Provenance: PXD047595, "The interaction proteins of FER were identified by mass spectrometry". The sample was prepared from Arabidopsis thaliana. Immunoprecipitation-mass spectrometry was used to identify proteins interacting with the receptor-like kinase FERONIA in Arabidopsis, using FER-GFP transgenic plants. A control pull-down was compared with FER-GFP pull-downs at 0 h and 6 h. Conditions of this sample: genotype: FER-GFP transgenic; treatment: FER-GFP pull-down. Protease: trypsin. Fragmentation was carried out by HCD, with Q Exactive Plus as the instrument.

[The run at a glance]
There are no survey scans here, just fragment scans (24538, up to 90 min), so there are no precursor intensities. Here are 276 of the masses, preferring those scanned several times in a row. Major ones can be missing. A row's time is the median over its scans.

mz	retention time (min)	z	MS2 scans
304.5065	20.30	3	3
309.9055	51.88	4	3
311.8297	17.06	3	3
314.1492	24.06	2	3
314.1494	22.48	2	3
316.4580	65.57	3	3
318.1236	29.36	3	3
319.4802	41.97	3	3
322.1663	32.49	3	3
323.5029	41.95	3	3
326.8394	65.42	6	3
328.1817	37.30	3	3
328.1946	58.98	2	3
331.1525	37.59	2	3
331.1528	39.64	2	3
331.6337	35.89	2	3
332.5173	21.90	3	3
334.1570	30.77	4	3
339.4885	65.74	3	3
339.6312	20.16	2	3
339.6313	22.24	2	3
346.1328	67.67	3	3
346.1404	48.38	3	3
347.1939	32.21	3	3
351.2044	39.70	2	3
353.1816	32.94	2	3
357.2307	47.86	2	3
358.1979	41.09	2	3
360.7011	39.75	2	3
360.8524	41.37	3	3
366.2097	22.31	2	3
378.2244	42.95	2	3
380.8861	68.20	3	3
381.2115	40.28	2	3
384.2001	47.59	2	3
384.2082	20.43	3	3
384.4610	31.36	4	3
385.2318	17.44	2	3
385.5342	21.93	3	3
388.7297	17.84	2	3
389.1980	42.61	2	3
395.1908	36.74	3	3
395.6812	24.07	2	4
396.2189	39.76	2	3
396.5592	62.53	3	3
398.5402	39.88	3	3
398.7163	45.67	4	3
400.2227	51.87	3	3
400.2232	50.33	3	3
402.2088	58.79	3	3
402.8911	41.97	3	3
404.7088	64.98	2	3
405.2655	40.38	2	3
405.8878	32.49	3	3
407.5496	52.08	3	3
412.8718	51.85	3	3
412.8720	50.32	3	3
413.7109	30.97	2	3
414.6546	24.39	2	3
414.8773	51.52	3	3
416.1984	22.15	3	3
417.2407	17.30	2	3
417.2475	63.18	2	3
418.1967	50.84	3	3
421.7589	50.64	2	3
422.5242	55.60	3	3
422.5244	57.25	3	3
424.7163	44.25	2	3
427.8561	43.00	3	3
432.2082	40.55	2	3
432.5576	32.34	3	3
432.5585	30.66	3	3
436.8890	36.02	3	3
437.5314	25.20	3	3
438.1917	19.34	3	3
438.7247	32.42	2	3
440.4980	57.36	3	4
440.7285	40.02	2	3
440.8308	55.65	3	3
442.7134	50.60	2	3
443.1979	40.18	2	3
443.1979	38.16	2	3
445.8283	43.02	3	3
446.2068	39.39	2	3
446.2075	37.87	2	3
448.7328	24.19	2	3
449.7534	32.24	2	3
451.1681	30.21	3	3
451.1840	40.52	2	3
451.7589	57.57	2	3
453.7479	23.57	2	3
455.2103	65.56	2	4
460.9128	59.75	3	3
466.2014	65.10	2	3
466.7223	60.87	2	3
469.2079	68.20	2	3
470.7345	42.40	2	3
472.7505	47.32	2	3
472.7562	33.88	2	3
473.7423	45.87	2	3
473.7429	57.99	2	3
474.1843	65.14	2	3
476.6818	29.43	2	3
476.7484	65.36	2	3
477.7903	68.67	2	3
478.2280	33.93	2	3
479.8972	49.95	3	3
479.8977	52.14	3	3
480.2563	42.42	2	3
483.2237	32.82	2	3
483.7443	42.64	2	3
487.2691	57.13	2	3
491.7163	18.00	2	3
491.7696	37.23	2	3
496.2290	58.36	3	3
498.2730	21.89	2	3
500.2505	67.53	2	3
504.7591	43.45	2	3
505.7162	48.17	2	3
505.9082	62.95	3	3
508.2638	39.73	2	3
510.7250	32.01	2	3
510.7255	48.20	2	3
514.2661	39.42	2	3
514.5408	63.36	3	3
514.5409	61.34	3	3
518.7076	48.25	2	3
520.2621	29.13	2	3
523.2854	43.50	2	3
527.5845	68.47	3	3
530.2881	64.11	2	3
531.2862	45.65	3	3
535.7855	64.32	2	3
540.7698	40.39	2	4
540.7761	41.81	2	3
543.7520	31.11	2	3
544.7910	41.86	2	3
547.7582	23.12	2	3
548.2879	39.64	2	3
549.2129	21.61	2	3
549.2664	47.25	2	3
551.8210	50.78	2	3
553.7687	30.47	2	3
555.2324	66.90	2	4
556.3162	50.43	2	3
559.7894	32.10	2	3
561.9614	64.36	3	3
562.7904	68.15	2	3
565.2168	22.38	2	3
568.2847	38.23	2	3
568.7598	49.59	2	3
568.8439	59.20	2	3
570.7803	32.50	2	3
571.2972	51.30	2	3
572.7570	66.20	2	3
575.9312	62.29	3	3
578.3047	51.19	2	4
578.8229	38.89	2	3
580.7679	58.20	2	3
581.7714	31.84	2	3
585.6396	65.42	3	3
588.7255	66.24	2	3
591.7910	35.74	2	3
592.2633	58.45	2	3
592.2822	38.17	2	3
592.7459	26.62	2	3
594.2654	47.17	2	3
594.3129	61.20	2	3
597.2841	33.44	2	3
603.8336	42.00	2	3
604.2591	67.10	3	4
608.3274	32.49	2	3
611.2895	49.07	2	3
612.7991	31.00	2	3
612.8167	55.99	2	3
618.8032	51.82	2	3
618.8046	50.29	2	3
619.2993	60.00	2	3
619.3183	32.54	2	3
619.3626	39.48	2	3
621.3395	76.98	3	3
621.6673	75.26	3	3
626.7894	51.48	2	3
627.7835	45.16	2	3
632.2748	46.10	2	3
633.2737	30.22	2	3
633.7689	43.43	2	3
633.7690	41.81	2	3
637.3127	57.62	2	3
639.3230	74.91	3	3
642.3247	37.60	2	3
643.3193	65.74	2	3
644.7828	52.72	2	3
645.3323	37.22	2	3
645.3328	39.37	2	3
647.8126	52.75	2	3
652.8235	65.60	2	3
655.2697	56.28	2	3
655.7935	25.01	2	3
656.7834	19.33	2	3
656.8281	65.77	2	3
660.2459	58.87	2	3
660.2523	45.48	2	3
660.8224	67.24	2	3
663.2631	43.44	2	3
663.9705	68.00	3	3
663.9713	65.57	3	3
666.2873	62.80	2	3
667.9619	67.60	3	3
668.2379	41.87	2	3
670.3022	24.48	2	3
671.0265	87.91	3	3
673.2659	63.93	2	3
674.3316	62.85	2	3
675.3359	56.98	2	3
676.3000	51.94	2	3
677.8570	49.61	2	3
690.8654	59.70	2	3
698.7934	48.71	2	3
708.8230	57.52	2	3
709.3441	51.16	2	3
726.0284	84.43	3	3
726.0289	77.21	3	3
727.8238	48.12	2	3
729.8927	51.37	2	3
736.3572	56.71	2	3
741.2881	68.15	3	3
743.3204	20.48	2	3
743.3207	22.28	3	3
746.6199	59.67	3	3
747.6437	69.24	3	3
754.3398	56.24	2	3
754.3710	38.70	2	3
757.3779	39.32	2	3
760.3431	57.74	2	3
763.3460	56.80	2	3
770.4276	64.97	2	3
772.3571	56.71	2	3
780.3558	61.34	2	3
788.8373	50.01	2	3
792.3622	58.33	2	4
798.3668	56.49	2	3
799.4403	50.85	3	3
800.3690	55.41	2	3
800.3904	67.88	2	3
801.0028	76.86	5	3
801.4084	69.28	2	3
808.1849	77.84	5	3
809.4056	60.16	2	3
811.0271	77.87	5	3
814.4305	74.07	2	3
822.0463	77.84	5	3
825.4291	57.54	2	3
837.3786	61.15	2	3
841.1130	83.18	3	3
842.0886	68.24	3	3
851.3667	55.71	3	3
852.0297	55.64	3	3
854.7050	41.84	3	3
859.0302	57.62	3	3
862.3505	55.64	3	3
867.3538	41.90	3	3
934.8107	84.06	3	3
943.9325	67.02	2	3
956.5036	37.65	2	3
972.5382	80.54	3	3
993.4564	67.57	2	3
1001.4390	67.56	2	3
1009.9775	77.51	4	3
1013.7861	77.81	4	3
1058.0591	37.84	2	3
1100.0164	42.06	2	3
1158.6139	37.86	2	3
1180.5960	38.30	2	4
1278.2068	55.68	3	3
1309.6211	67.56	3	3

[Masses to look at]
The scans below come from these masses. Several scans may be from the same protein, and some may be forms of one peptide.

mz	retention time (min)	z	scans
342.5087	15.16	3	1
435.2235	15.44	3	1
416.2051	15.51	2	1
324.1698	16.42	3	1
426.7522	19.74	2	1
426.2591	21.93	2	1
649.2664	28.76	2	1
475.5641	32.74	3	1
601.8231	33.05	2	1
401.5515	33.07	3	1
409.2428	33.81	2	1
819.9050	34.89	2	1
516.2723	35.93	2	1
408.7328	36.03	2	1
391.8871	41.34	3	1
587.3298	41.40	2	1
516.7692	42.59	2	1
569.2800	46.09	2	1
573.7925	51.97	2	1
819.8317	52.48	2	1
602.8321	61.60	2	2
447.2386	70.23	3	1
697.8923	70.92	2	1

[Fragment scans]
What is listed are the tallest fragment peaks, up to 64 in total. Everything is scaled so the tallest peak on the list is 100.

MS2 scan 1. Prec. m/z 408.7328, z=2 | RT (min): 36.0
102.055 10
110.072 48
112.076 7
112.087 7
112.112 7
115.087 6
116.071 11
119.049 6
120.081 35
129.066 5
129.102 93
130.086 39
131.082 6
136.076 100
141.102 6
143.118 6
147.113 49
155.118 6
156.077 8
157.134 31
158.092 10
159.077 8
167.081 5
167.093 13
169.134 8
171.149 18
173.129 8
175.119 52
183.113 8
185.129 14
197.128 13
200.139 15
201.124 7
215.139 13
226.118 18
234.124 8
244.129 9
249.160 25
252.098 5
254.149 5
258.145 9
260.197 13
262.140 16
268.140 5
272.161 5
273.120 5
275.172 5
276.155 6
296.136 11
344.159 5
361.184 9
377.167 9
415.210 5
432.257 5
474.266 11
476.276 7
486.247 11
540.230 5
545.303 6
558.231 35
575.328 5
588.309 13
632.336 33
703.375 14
Peptide: LASALADR (firm, 99%)
From: Acetate/butyrate--CoA ligase AAE7, peroxisomal (AAE7, Q8VZF1)
Explained peaks: 175.12 is y1, 361.18 is y3, 474.27 is y4, 545.30 is y5, 632.34 is y6, 703.38 is y7, 185.13 is b2, 272.16 is b3, 158.09 is y1-17, 273.12 is y2-17, 344.16 is y3-17, 254.15 is b3-18, 157.13 is a2, 112.09 is imm. R-17

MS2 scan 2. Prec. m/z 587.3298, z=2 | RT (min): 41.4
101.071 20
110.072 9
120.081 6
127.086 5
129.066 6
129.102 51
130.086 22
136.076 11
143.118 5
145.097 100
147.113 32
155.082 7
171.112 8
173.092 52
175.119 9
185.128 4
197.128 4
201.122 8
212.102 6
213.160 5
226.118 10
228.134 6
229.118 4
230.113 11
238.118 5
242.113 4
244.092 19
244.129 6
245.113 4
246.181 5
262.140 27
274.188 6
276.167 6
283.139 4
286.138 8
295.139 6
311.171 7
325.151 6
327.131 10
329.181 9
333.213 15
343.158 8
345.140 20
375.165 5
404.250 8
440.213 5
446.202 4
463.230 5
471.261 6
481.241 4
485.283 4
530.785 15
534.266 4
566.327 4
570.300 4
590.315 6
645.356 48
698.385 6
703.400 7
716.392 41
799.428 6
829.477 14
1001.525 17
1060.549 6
Peptide: LGGDKLNTIDK (firm, 99%)
From: 3-oxoacyl-[acyl-carrier-protein] synthase I, chloroplastic (KAS1, P52410)
Explained peaks: 147.11 is y1, 262.14 is y2, 590.32 is y5, 703.40 is y6, 1060.55 is y10, 530.79 is y10^2, 171.11 is b2, 228.13 is b3, 343.16 is b4, 471.26 is b5, 698.39 is b7, 799.43 is b8, 129.10 is y1-18, 130.09 is y1-17, 244.13 is y2-18, 245.11 is y2-17, 325.15 is b4-18, 566.33 is b6-18, 143.12 is a2, 311.17 is int(LNT-18), 329.18 is int(LNT)

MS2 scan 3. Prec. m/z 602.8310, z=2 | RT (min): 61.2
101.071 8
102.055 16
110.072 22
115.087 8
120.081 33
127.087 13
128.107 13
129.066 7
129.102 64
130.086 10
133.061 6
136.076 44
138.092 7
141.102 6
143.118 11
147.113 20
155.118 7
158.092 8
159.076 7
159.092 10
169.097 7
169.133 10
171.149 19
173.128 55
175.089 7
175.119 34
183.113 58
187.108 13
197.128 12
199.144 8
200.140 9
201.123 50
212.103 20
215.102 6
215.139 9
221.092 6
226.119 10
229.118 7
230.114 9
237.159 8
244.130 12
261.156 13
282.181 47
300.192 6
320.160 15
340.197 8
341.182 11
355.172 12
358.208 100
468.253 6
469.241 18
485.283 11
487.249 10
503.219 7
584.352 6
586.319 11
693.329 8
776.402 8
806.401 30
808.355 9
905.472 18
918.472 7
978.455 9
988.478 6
Peptide: VTVVGYVEPNK (firm, 99%)
From: Heavy metal-associated isoprenylated plant protein 25 (HIPP25, O49613)
Explained peaks: 147.11 is y1, 261.16 is y2, 358.21 is y3, 487.25 is y4, 586.32 is y5, 806.40 is y7, 905.47 is y8, 201.12 is b2, 300.19 is b3, 129.10 is y1-18, 130.09 is y1-17, 244.13 is y2-17, 340.20 is y3-18, 341.18 is y3-17, 469.24 is y4-18, 183.11 is b2-18, 282.18 is b3-18, 173.13 is a2, 171.15 is int(VV-28), 199.14 is int(VV), 212.10 is int(PN), 221.09 is int(GY), 229.12 is int(VE), 320.16 is int(VGY), 102.06 is imm. E, 136.08 is imm. Y

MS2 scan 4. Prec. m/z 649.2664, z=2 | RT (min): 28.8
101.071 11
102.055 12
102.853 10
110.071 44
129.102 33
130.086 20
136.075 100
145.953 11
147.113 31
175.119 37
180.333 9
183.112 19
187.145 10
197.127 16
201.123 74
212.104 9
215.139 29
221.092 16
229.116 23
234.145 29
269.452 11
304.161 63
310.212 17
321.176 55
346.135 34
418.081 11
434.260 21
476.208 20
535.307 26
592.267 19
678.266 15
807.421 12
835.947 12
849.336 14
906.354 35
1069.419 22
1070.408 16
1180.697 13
Peptide: EVYGGNSDGDER (good, 95%)
From: Sucrose transport protein SUC5 (SUC5, Q9C8X2)
Explained peaks: 175.12 is y1, 304.16 is y2, 476.21 is y4, 678.27 is y6, 849.34 is y8, 906.35 is y9, 1069.42 is y10, 229.12 is b2, 102.06 is a1, 201.12 is a2, 221.09 is int(YG), 136.08 is imm. Y

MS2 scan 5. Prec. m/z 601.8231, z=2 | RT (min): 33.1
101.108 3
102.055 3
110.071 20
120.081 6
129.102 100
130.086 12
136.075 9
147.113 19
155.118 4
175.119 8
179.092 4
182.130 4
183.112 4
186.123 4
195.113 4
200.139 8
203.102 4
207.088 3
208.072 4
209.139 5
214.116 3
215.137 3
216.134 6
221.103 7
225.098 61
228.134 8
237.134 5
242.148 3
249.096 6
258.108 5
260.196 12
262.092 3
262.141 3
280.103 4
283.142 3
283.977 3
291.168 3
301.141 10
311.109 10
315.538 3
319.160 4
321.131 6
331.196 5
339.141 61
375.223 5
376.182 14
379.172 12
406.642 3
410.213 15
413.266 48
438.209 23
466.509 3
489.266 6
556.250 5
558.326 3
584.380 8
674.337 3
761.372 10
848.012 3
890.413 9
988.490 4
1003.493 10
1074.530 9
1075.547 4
Peptide: KALESANLGGDK (firm, 99%)
From: 3-oxoacyl-[acyl-carrier-protein] synthase I, chloroplastic (KAS1, P52410)
Explained peaks: 147.11 is y1, 262.14 is y2, 319.16 is y3, 376.18 is y4, 489.27 is y5, 674.34 is y7, 761.37 is y8, 890.41 is y9, 1003.49 is y10, 1074.53 is y11, 200.14 is b2, 129.10 is y1-18, 130.09 is y1-17, 182.13 is b2-18, 183.11 is b2-17, 101.11 is a1, 102.06 is imm. E

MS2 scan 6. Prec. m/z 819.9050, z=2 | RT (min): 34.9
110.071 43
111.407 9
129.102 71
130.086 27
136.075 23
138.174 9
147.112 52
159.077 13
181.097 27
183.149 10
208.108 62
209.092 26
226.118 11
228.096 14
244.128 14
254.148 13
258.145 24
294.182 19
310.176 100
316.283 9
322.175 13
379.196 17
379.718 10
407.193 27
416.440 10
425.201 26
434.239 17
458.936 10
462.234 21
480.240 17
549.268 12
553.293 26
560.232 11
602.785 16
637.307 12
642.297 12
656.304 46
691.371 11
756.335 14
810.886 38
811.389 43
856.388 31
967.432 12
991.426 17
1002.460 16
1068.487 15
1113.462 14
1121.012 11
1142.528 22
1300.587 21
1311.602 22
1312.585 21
Peptide: QPIGTSAQSTDKDYK (firm, 99%)
From: Probable aquaporin PIP1-4 (PIP1.4, Q39196)
Explained peaks: 147.11 is y1, 310.18 is y2, 425.20 is y3, 553.29 is y4, 856.39 is y7, 1142.53 is y10, 1300.59 is y12, 226.12 is b2, 129.10 is y1-18, 130.09 is y1-17, 407.19 is y3-18, 967.43 is y8-17, 642.30 is y12-17^2, 208.11 is b2-18, 209.09 is b2-17, 322.18 is b3-17, 379.20 is b4-17, 480.24 is b5-17, 1068.49 is b11-18, 1311.60 is b13-18, 1312.59 is b13-17, 656.30 is b13-18^2, 810.89 is parent-18^2, 811.39 is parent-17^2, 159.08 is int(GT), 244.13 is int(DK), 136.08 is imm. Y

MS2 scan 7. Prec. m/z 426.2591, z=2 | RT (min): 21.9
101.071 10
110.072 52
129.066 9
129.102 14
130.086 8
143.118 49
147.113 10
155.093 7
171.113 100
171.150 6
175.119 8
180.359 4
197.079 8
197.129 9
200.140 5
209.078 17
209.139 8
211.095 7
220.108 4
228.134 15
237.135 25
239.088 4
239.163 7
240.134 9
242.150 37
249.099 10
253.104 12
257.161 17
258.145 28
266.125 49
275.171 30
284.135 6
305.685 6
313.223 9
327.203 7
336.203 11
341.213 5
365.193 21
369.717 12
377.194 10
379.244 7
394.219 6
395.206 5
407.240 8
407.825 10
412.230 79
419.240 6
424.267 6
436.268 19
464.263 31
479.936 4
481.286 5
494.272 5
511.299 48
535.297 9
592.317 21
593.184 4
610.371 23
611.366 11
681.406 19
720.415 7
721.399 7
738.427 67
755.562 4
Peptide: LGAVVHQK (firm, 99%)
From: Large ribosomal subunit protein eL8z (RPL7AA, P49692) (or a close relative)
Explained peaks: 147.11 is y1, 275.17 is y2, 412.23 is y3, 511.30 is y4, 610.37 is y5, 305.69 is y5^2, 681.41 is y6, 738.43 is y7, 369.72 is y7^2, 171.11 is b2, 242.15 is b3, 129.10 is y1-18, 130.09 is y1-17, 257.16 is y2-18, 258.15 is y2-17, 394.22 is y3-18, 395.21 is y3-17, 494.27 is y4-17, 721.40 is y7-17, 143.12 is a2, 129.07 is int(GA), 209.14 is int(VH-28), 228.13 is int(GAV), 237.14 is int(VH), 266.13 is int(HQ), 327.20 is int(GAVV), 336.20 is int(VVH), 365.19 is int(VHQ), 407.24 is int(AVVH), 464.26 is int(VVHQ), 101.07 is imm. Q, 110.07 is imm. H

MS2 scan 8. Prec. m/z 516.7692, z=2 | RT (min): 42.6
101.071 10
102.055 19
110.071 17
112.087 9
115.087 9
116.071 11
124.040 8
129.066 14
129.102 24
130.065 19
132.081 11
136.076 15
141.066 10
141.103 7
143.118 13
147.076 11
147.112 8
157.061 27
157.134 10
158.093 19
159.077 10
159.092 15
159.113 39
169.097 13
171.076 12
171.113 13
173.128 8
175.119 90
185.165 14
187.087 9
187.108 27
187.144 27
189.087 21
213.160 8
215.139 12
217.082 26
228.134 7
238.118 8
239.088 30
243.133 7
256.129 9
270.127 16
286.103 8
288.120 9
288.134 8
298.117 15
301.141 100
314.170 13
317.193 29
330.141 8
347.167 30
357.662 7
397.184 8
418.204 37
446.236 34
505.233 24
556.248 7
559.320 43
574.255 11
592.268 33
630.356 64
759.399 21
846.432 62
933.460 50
Peptide: VSSEALEAAR (firm, 99%)
From: Large ribosomal subunit protein uL16z (RPL10A, Q93VT9) (or a close relative)
Explained peaks: 175.12 is y1, 317.19 is y3, 446.24 is y4, 559.32 is y5, 630.36 is y6, 759.40 is y7, 846.43 is y8, 933.46 is y9, 187.11 is b2, 158.09 is y1-17, 169.10 is b2-18, 256.13 is b3-18, 159.11 is a2, 288.12 is int(SEA), 314.17 is int(EAL), 102.06 is imm. E, 112.09 is imm. R-17

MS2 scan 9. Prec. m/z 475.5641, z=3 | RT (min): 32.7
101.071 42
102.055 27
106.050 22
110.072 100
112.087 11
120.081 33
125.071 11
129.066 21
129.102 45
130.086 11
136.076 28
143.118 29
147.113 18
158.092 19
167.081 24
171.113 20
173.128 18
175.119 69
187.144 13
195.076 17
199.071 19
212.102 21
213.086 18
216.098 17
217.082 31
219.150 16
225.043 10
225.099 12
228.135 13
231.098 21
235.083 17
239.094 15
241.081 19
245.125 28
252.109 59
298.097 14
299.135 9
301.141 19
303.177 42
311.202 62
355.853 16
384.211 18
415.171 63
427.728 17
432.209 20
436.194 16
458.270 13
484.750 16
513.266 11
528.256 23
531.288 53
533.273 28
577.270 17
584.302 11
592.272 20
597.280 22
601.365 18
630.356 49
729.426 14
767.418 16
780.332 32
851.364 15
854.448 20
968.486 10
Peptide: EETPNSHVVEQR (firm, 99%)
From: Protein unc-50 homolog (C24_LOCUS7751, A0A5S9WYI3)
Explained peaks: 175.12 is y1, 303.18 is y2, 531.29 is y4, 630.36 is y5, 767.42 is y6, 384.21 is y6^2, 854.45 is y7, 427.73 is y7^2, 968.49 is y8, 484.75 is y8^2, 533.27 is y9^2, 355.85 is y9^3, 158.09 is y1-17, 241.08 is b2-18, 102.06 is a1, 231.10 is a2, 299.14 is int(PNS), 436.19 is int(PNSH), 101.07 is imm. Q, 110.07 is imm. H, 112.09 is imm. R-17

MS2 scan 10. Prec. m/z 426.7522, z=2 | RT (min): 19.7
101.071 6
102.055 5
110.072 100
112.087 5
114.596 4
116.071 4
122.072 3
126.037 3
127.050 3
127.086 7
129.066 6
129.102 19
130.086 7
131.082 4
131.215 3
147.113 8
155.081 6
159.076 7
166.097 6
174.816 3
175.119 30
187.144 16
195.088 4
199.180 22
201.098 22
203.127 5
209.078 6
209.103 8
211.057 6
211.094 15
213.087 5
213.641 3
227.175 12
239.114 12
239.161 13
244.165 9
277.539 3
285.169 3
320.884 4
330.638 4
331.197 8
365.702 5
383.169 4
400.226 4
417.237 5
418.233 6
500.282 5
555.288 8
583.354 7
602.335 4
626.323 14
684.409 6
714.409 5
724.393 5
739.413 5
Peptide: LLAHSSPK (good, 90%) / ILAHSSPK (speculative, 5%)
From: Molybdate-anion transporter (Q9SGV0)
Explained peaks under the best match: 147.11 is y1, 244.17 is y2, 331.20 is y3, 418.23 is y4, 555.29 is y5, 626.32 is y6, 739.41 is y7, 227.18 is b2, 129.10 is y1-18, 130.09 is y1-17, 199.18 is a2, 209.10 is int(AH), 383.17 is int(AHSS), 110.07 is imm. H

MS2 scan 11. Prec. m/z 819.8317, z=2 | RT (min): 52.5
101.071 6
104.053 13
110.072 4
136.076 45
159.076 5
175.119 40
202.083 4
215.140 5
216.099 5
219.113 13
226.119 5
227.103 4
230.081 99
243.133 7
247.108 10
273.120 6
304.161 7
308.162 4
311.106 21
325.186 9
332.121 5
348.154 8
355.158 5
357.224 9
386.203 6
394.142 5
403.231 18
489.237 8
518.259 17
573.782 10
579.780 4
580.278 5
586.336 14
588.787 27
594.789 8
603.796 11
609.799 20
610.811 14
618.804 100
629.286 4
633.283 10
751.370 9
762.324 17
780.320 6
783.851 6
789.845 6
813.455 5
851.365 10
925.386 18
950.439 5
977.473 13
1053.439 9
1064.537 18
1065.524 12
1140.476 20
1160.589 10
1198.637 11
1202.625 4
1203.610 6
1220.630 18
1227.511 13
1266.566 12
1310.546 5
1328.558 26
Peptide: YM[+15.9949]TSSQYEDDVER (firm, 99%)
From: Cellulose synthase (AT9943_LOCUS21233, A0A7G2FHE6)
Explained peaks: 175.12 is y1, 304.16 is y2, 403.23 is y3, 518.26 is y4, 633.28 is y5, 762.32 is y6, 925.39 is y7, 1053.44 is y8, 1140.48 is y9, 1227.51 is y10, 1328.56 is y11, 311.11 is b2, 386.20 is y3-17, 1310.55 is y11-18, 247.11 is b2-64, 348.15 is b3-64, 394.14 is b3-18, 101.07 is imm. Q, 104.05 is imm. M, 136.08 is imm. Y

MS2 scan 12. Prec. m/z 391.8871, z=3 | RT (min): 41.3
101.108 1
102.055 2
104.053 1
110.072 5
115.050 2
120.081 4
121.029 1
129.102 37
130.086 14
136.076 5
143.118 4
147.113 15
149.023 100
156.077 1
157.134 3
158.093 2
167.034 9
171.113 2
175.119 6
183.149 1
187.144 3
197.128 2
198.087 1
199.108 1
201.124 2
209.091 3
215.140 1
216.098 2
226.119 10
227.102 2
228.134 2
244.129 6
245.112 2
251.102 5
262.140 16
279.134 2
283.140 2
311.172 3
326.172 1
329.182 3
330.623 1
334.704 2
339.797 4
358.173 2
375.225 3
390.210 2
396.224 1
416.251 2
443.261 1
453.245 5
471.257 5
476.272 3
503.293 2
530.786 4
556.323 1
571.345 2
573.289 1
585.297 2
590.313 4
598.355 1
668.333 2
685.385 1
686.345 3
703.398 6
The same neutral mass as scan 2, in a different charge state and at about the same time. The peaks in common include scan 2's b2, b3, b5, y1, y2, y5, y6 and y10^2.
Peptide: LGGDKLNTIDK (firm, 99%)
From: 3-oxoacyl-[acyl-carrier-protein] synthase I, chloroplastic (KAS1, P52410)
Explained peaks: 147.11 is y1, 262.14 is y2, 375.23 is y3, 476.27 is y4, 590.31 is y5, 703.40 is y6, 416.25 is y7^2, 530.79 is y10^2, 171.11 is b2, 228.13 is b3, 471.26 is b5, 129.10 is y1-18, 130.09 is y1-17, 244.13 is y2-18, 245.11 is y2-17, 573.29 is y5-17, 685.39 is y6-18, 453.25 is b5-18, 143.12 is a2, 443.26 is a5, 311.17 is int(LNT-18), 329.18 is int(LNT), 358.17 is int(GGDK), 101.11 is imm. K

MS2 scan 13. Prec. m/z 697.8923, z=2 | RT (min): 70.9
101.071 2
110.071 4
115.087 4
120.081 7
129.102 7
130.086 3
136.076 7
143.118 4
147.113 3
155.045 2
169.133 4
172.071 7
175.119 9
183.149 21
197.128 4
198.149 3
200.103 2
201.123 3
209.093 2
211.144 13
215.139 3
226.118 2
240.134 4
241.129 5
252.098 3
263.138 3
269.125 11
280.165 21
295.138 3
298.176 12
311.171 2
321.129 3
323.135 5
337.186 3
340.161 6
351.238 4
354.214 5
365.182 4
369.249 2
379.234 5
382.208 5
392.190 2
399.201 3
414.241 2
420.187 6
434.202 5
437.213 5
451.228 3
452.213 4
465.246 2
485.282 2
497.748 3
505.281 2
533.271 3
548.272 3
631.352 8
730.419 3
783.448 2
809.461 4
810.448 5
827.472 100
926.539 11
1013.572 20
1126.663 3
Peptide: unidentified

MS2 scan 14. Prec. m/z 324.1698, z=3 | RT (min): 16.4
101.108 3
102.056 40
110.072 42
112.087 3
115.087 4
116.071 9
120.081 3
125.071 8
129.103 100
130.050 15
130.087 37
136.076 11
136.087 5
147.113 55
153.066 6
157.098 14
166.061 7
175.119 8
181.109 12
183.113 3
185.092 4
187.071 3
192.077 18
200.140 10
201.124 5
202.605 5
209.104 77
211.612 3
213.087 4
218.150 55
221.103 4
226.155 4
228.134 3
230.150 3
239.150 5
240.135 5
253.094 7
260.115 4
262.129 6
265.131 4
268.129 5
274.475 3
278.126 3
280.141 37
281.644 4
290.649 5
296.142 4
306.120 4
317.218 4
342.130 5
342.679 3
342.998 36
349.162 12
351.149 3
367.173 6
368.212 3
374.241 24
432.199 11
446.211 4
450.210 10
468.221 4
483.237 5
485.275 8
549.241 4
Peptide: AHASTEGVAK (firm, 99%)
From: Phosphoglycerate kinase 3, cytosolic (PGK3, Q9SAJ4)
Explained peaks: 147.11 is y1, 218.15 is y2, 317.22 is y3, 374.24 is y4, 209.10 is b2, 280.14 is b3, 367.17 is b4, 468.22 is b5, 129.10 is y1-18, 130.09 is y1-17, 200.14 is y2-18, 201.12 is y2-17, 485.28 is y5-18, 262.13 is b3-18, 349.16 is b4-18, 450.21 is b5-18, 181.11 is a2, 157.10 is int(GV), 187.07 is int(EG), 228.13 is int(GVA), 101.11 is imm. K, 102.06 is imm. E, 110.07 is imm. H

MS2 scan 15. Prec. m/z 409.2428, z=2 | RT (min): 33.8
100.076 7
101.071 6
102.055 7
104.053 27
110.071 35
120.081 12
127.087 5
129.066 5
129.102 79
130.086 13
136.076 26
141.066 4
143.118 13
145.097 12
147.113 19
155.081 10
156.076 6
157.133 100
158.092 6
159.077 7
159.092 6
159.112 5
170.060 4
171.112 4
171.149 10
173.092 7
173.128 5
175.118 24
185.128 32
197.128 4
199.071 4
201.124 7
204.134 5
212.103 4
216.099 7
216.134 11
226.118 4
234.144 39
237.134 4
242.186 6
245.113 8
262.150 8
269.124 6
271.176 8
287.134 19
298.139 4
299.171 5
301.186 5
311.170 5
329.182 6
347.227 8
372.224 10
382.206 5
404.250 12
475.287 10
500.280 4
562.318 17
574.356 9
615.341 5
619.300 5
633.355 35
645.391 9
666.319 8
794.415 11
Peptide: ALASAGISK (firm, 99%)
From: 3-oxoacyl-[acyl-carrier-protein] synthase II, chloroplastic (KAS2, Q9C9P4)
Explained peaks: 147.11 is y1, 234.14 is y2, 347.23 is y3, 404.25 is y4, 475.29 is y5, 562.32 is y6, 633.36 is y7, 185.13 is b2, 129.10 is y1-18, 130.09 is y1-17, 216.13 is y2-18, 615.34 is y7-18, 157.13 is a2, 216.10 is int(SAG), 287.13 is int(ASAG), 329.18 is int(SAGI)

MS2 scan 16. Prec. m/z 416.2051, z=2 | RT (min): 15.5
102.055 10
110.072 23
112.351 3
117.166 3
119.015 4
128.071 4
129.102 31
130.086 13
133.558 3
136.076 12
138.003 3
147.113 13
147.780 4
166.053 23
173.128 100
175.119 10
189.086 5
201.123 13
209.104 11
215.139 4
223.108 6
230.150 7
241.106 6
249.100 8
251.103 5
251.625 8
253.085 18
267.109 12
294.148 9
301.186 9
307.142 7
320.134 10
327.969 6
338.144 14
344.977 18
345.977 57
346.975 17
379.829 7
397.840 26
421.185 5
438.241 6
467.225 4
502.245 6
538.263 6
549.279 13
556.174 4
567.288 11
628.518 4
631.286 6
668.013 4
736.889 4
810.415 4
Peptide: SLEHAM[+15.9949]K (firm, 98%)
From: 3-oxoacyl-[acyl-carrier-protein] synthase I, chloroplastic (KAS1, P52410)
Explained peaks: 147.11 is y1, 294.15 is y2, 502.25 is y4, 251.63 is y4^2, 631.29 is y5, 201.12 is b2, 467.23 is b4, 538.26 is b5, 129.10 is y1-18, 130.09 is y1-17, 230.15 is y2-64, 301.19 is y3-64, 567.29 is y5-64, 307.14 is y5-18^2, 173.13 is a2, 320.13 is int(EHA-18), 338.14 is int(EHA), 102.06 is imm. E, 110.07 is imm. H

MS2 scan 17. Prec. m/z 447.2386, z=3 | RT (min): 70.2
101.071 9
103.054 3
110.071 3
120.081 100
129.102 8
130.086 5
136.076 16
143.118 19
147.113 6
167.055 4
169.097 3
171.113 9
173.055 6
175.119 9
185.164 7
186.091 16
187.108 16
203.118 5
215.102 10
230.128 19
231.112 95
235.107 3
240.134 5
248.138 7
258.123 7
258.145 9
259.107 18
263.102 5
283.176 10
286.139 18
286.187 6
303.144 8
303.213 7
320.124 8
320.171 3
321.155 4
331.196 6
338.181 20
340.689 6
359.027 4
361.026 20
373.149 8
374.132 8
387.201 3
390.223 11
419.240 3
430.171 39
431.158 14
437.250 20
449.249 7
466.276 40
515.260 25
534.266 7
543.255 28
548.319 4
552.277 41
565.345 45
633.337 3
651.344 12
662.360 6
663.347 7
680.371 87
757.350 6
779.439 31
Peptide: QFDGLVDVYRK (firm, 99%)
From: ADP,ATP carrier protein 1, mitochondrial (AAC1, P31167)
Explained peaks: 147.11 is y1, 303.21 is y2, 466.28 is y3, 565.35 is y4, 283.18 is y4^2, 680.37 is y5, 340.69 is y5^2, 779.44 is y6, 390.22 is y6^2, 129.10 is y1-18, 130.09 is y1-17, 286.19 is y2-17, 449.25 is y3-17, 548.32 is y4-17, 662.36 is y5-18, 663.35 is y5-17, 258.12 is b2-18, 259.11 is b2-17, 373.15 is b3-18, 374.13 is b3-17, 430.17 is b4-18, 431.16 is b4-17, 543.26 is b5-18, 757.35 is b7-18, 101.07 is a1, 248.14 is a2, 143.12 is int(GL-28), 171.11 is int(GL), 173.06 is int(DG), 187.11 is int(VD-28), 215.10 is int(VD), 235.11 is int(FD-28), 263.10 is int(FD), 286.14 is int(DGL), 320.12 is int(FDG), 320.17 is int(YR), 419.24 is int(VYR), 534.27 is int(DVYR), 120.08 is imm. F, 136.08 is imm. Y

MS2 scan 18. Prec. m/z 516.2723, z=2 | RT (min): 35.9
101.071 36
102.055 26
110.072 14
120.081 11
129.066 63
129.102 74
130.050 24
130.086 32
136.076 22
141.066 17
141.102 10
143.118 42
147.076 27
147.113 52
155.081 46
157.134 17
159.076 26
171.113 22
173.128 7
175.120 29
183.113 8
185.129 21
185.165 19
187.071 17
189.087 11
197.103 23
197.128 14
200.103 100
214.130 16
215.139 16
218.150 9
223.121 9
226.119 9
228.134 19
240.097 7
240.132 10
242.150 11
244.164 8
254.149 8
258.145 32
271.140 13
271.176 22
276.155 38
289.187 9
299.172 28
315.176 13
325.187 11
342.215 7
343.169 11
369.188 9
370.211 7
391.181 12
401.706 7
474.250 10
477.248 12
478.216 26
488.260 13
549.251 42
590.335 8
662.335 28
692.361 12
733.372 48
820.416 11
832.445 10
Peptide: GAAVAIASDEK (firm, 99%)
From: a variant or close relative of Molybdate-anion transporter (Q9SGV0)
Explained peaks: 147.11 is y1, 276.16 is y2, 391.18 is y3, 478.22 is y4, 549.25 is y5, 662.34 is y6, 733.37 is y7, 832.45 is y8, 129.07 is b2, 200.10 is b3, 299.17 is b4, 370.21 is b5, 129.10 is y1-18, 130.09 is y1-17, 258.15 is y2-18, 101.07 is a2, 271.18 is a4, 342.22 is a5, 141.07 is int(AS-18), 143.12 is int(AV-28), 157.13 is int(AI-28), 159.08 is int(AS), 171.11 is int(AV), 185.13 is int(AI), 242.15 is int(AAV), 102.06 is imm. E

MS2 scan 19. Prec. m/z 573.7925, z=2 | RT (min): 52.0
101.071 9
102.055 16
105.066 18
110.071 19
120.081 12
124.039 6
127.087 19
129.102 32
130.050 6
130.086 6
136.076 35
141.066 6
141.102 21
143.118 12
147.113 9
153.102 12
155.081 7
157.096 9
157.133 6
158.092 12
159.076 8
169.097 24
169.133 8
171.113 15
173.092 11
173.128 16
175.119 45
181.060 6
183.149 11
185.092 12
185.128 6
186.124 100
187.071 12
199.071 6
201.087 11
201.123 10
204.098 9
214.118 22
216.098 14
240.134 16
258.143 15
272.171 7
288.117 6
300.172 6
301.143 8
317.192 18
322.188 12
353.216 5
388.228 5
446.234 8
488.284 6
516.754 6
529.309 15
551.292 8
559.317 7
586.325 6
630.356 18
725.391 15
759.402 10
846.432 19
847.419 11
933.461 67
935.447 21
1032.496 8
Against scan 8, this peptide measures about 114.05 Da heavier. The peaks in common include that scan's y1, y3, y4, y5, y6, y7, y8 and y9.
Peptide: NVSSEALEAAR (firm, 99%)
From: Large ribosomal subunit protein uL16z (RPL10A, Q93VT9) (or a close relative)
Explained peaks: 175.12 is y1, 317.19 is y3, 446.23 is y4, 559.32 is y5, 630.36 is y6, 759.40 is y7, 846.43 is y8, 933.46 is y9, 214.12 is b2, 158.09 is y1-17, 186.12 is a2, 288.12 is int(SEA), 102.06 is imm. E

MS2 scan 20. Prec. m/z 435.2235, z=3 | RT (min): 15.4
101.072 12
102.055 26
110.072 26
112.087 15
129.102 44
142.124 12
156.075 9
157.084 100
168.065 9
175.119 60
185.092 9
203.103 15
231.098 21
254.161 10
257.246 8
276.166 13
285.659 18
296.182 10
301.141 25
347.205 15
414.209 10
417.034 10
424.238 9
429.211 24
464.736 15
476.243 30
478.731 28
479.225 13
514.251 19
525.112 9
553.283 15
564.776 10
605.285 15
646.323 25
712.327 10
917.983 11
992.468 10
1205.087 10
Peptide: RRQEQEEATR picked at isotope +1 (firm, 99%)
From: Aspartate--tRNA ligase 2, cytoplasmic (IBI1, Q9M084)
Explained peaks: 175.12 is y1, 276.17 is y2, 347.21 is y3, 476.24 is y4, 605.29 is y5, 285.66 is b4^2, 414.21 is b6^2, 478.73 is b7^2, 514.25 is b8^2, 564.78 is b9^2, 296.18 is b2-17, 424.24 is b3-17, 553.28 is b4-17, 429.21 is parent-17^3, 101.07 is imm. Q, 102.06 is imm. E, 112.09 is imm. R-17

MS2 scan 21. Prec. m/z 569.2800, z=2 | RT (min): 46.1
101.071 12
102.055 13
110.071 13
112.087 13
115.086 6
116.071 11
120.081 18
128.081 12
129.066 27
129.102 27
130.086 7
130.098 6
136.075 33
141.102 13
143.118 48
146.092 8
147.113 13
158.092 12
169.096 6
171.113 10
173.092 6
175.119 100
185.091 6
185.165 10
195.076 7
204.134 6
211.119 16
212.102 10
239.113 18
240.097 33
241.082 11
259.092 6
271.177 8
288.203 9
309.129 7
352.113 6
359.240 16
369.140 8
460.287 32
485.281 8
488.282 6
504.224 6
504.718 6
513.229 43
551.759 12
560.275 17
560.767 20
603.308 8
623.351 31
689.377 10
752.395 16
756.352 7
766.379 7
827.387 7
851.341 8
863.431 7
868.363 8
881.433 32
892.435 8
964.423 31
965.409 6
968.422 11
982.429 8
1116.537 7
Peptide: QQEEYTALR (firm, 99%)
From: Small ribosomal subunit protein uS2c (rps2, P56797)
Explained peaks: 175.12 is y1, 288.20 is y2, 359.24 is y3, 460.29 is y4, 623.35 is y5, 752.40 is y6, 881.43 is y7, 158.09 is y1-17, 271.18 is y2-17, 863.43 is y7-18, 239.11 is b2-18, 240.10 is b2-17, 369.14 is b3-17, 101.07 is a1, 560.28 is parent-18^2, 560.77 is parent-17^2, 173.09 is int(TA), 241.08 is int(EE-18), 259.09 is int(EE), 102.06 is imm. E, 112.09 is imm. R-17, 136.08 is imm. Y

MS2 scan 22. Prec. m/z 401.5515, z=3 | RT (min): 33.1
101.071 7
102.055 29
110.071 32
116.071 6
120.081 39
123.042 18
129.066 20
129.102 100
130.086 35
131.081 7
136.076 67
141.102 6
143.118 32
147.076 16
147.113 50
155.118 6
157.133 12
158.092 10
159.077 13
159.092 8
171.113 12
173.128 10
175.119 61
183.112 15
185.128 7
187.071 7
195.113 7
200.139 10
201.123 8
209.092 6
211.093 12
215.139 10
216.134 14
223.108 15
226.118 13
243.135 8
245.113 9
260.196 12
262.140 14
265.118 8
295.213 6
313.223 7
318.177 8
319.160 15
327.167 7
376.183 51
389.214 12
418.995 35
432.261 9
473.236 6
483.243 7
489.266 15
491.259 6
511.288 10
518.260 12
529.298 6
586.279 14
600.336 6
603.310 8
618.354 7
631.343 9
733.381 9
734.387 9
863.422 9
Same neutral mass as scan 5, in a different charge state and at about the same time. Shared peaks include scan 5's b2, y1, y2, y3, y4 and y5.
Peptide: KALESANLGGDK (firm, 99%)
From: 3-oxoacyl-[acyl-carrier-protein] synthase I, chloroplastic (KAS1, P52410)
Explained peaks: 147.11 is y1, 262.14 is y2, 319.16 is y3, 376.18 is y4, 489.27 is y5, 603.31 is y6, 200.14 is b2, 313.22 is b3, 529.30 is b5, 600.34 is b6, 129.10 is y1-18, 130.09 is y1-17, 245.11 is y2-17, 586.28 is y6-17, 183.11 is b2-17, 295.21 is b3-18, 511.29 is b5-18, 102.06 is imm. E

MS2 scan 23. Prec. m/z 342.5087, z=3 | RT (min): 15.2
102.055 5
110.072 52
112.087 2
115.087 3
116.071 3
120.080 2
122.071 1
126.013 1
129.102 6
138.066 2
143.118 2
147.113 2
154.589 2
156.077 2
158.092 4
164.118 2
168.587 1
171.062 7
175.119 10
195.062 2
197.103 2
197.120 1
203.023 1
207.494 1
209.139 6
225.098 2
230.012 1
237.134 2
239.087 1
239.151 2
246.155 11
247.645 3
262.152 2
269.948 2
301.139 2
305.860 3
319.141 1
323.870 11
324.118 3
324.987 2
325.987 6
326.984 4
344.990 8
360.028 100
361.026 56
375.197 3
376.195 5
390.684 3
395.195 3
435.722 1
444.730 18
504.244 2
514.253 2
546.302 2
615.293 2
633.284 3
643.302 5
Peptide: HVREEEAR (firm, 99%)
From: Cytochrome P450 83A1 (CYP83A1, P48421)
Explained peaks: 175.12 is y1, 246.16 is y2, 375.20 is y3, 504.24 is y4, 633.28 is y5, 395.20 is y6^2, 444.73 is y7^2, 237.13 is b2, 197.12 is b3^2, 390.68 is b6^2, 158.09 is y1-17, 435.72 is y7-18^2, 209.14 is a2, 102.06 is imm. E, 110.07 is imm. H, 112.09 is imm. R-17

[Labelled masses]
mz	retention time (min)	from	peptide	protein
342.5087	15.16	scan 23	HVREEEAR	CYP83A1
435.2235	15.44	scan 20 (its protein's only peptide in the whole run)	RRQEQEEATR picked at isotope +1	IBI1 (rests on one peptide)
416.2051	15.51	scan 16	SLEHAM[+15.9949]K	KAS1
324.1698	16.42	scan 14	AHASTEGVAK	PGK3
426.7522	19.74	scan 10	LLAHSSPK	Molybdate-anion transporter (Q9SGV0)
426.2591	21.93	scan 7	LGAVVHQK	RPL7AA (or a close relative)
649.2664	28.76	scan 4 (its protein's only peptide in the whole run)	EVYGGNSDGDER	SUC5 (rests on one peptide)
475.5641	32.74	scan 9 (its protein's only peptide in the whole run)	EETPNSHVVEQR	Protein unc-50 homolog (A0A5S9WYI3) (rests on one peptide)
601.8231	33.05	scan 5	KALESANLGGDK	KAS1
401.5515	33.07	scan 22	KALESANLGGDK	KAS1
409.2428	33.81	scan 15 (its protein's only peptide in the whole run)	ALASAGISK	KAS2 (rests on one peptide)
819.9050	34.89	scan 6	QPIGTSAQSTDKDYK	PIP1.4
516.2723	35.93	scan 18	GAAVAIASDEK	a variant or close relative of Molybdate-anion transporter (Q9SGV0)
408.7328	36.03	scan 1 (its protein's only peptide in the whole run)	LASALADR	AAE7 (rests on one peptide)
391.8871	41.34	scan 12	LGGDKLNTIDK	KAS1
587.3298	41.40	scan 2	LGGDKLNTIDK	KAS1
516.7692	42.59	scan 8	VSSEALEAAR	RPL10A (or a close relative)
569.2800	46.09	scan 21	QQEEYTALR	rps2
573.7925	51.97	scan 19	NVSSEALEAAR	RPL10A (or a close relative)
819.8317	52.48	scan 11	YM[+15.9949]TSSQYEDDVER	Cellulose synthase (A0A7G2FHE6)
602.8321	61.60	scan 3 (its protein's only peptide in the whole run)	VTVVGYVEPNK	HIPP25 (rests on one peptide)
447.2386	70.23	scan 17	QFDGLVDVYRK	AAC1
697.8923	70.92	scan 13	unknown	-

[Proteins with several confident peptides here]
- Scans 2, 5, 12, 16 and 22: 3 peptides of 3-oxoacyl-[acyl-carrier-protein] synthase I, chloroplastic (KAS1, P52410). These scans cover residues 141-158 and 303-309 of its 473 residues.
- Scans 8 and 19: 2 peptides of Large ribosomal subunit protein uL16z (RPL10A, Q93VT9). These scans cover residues 59-69 of its 220 residues. Each could also come from a close relative.
- Scans 10 and 18: 2 peptides of Molybdate-anion transporter (Q9SGV0) or of its close relatives.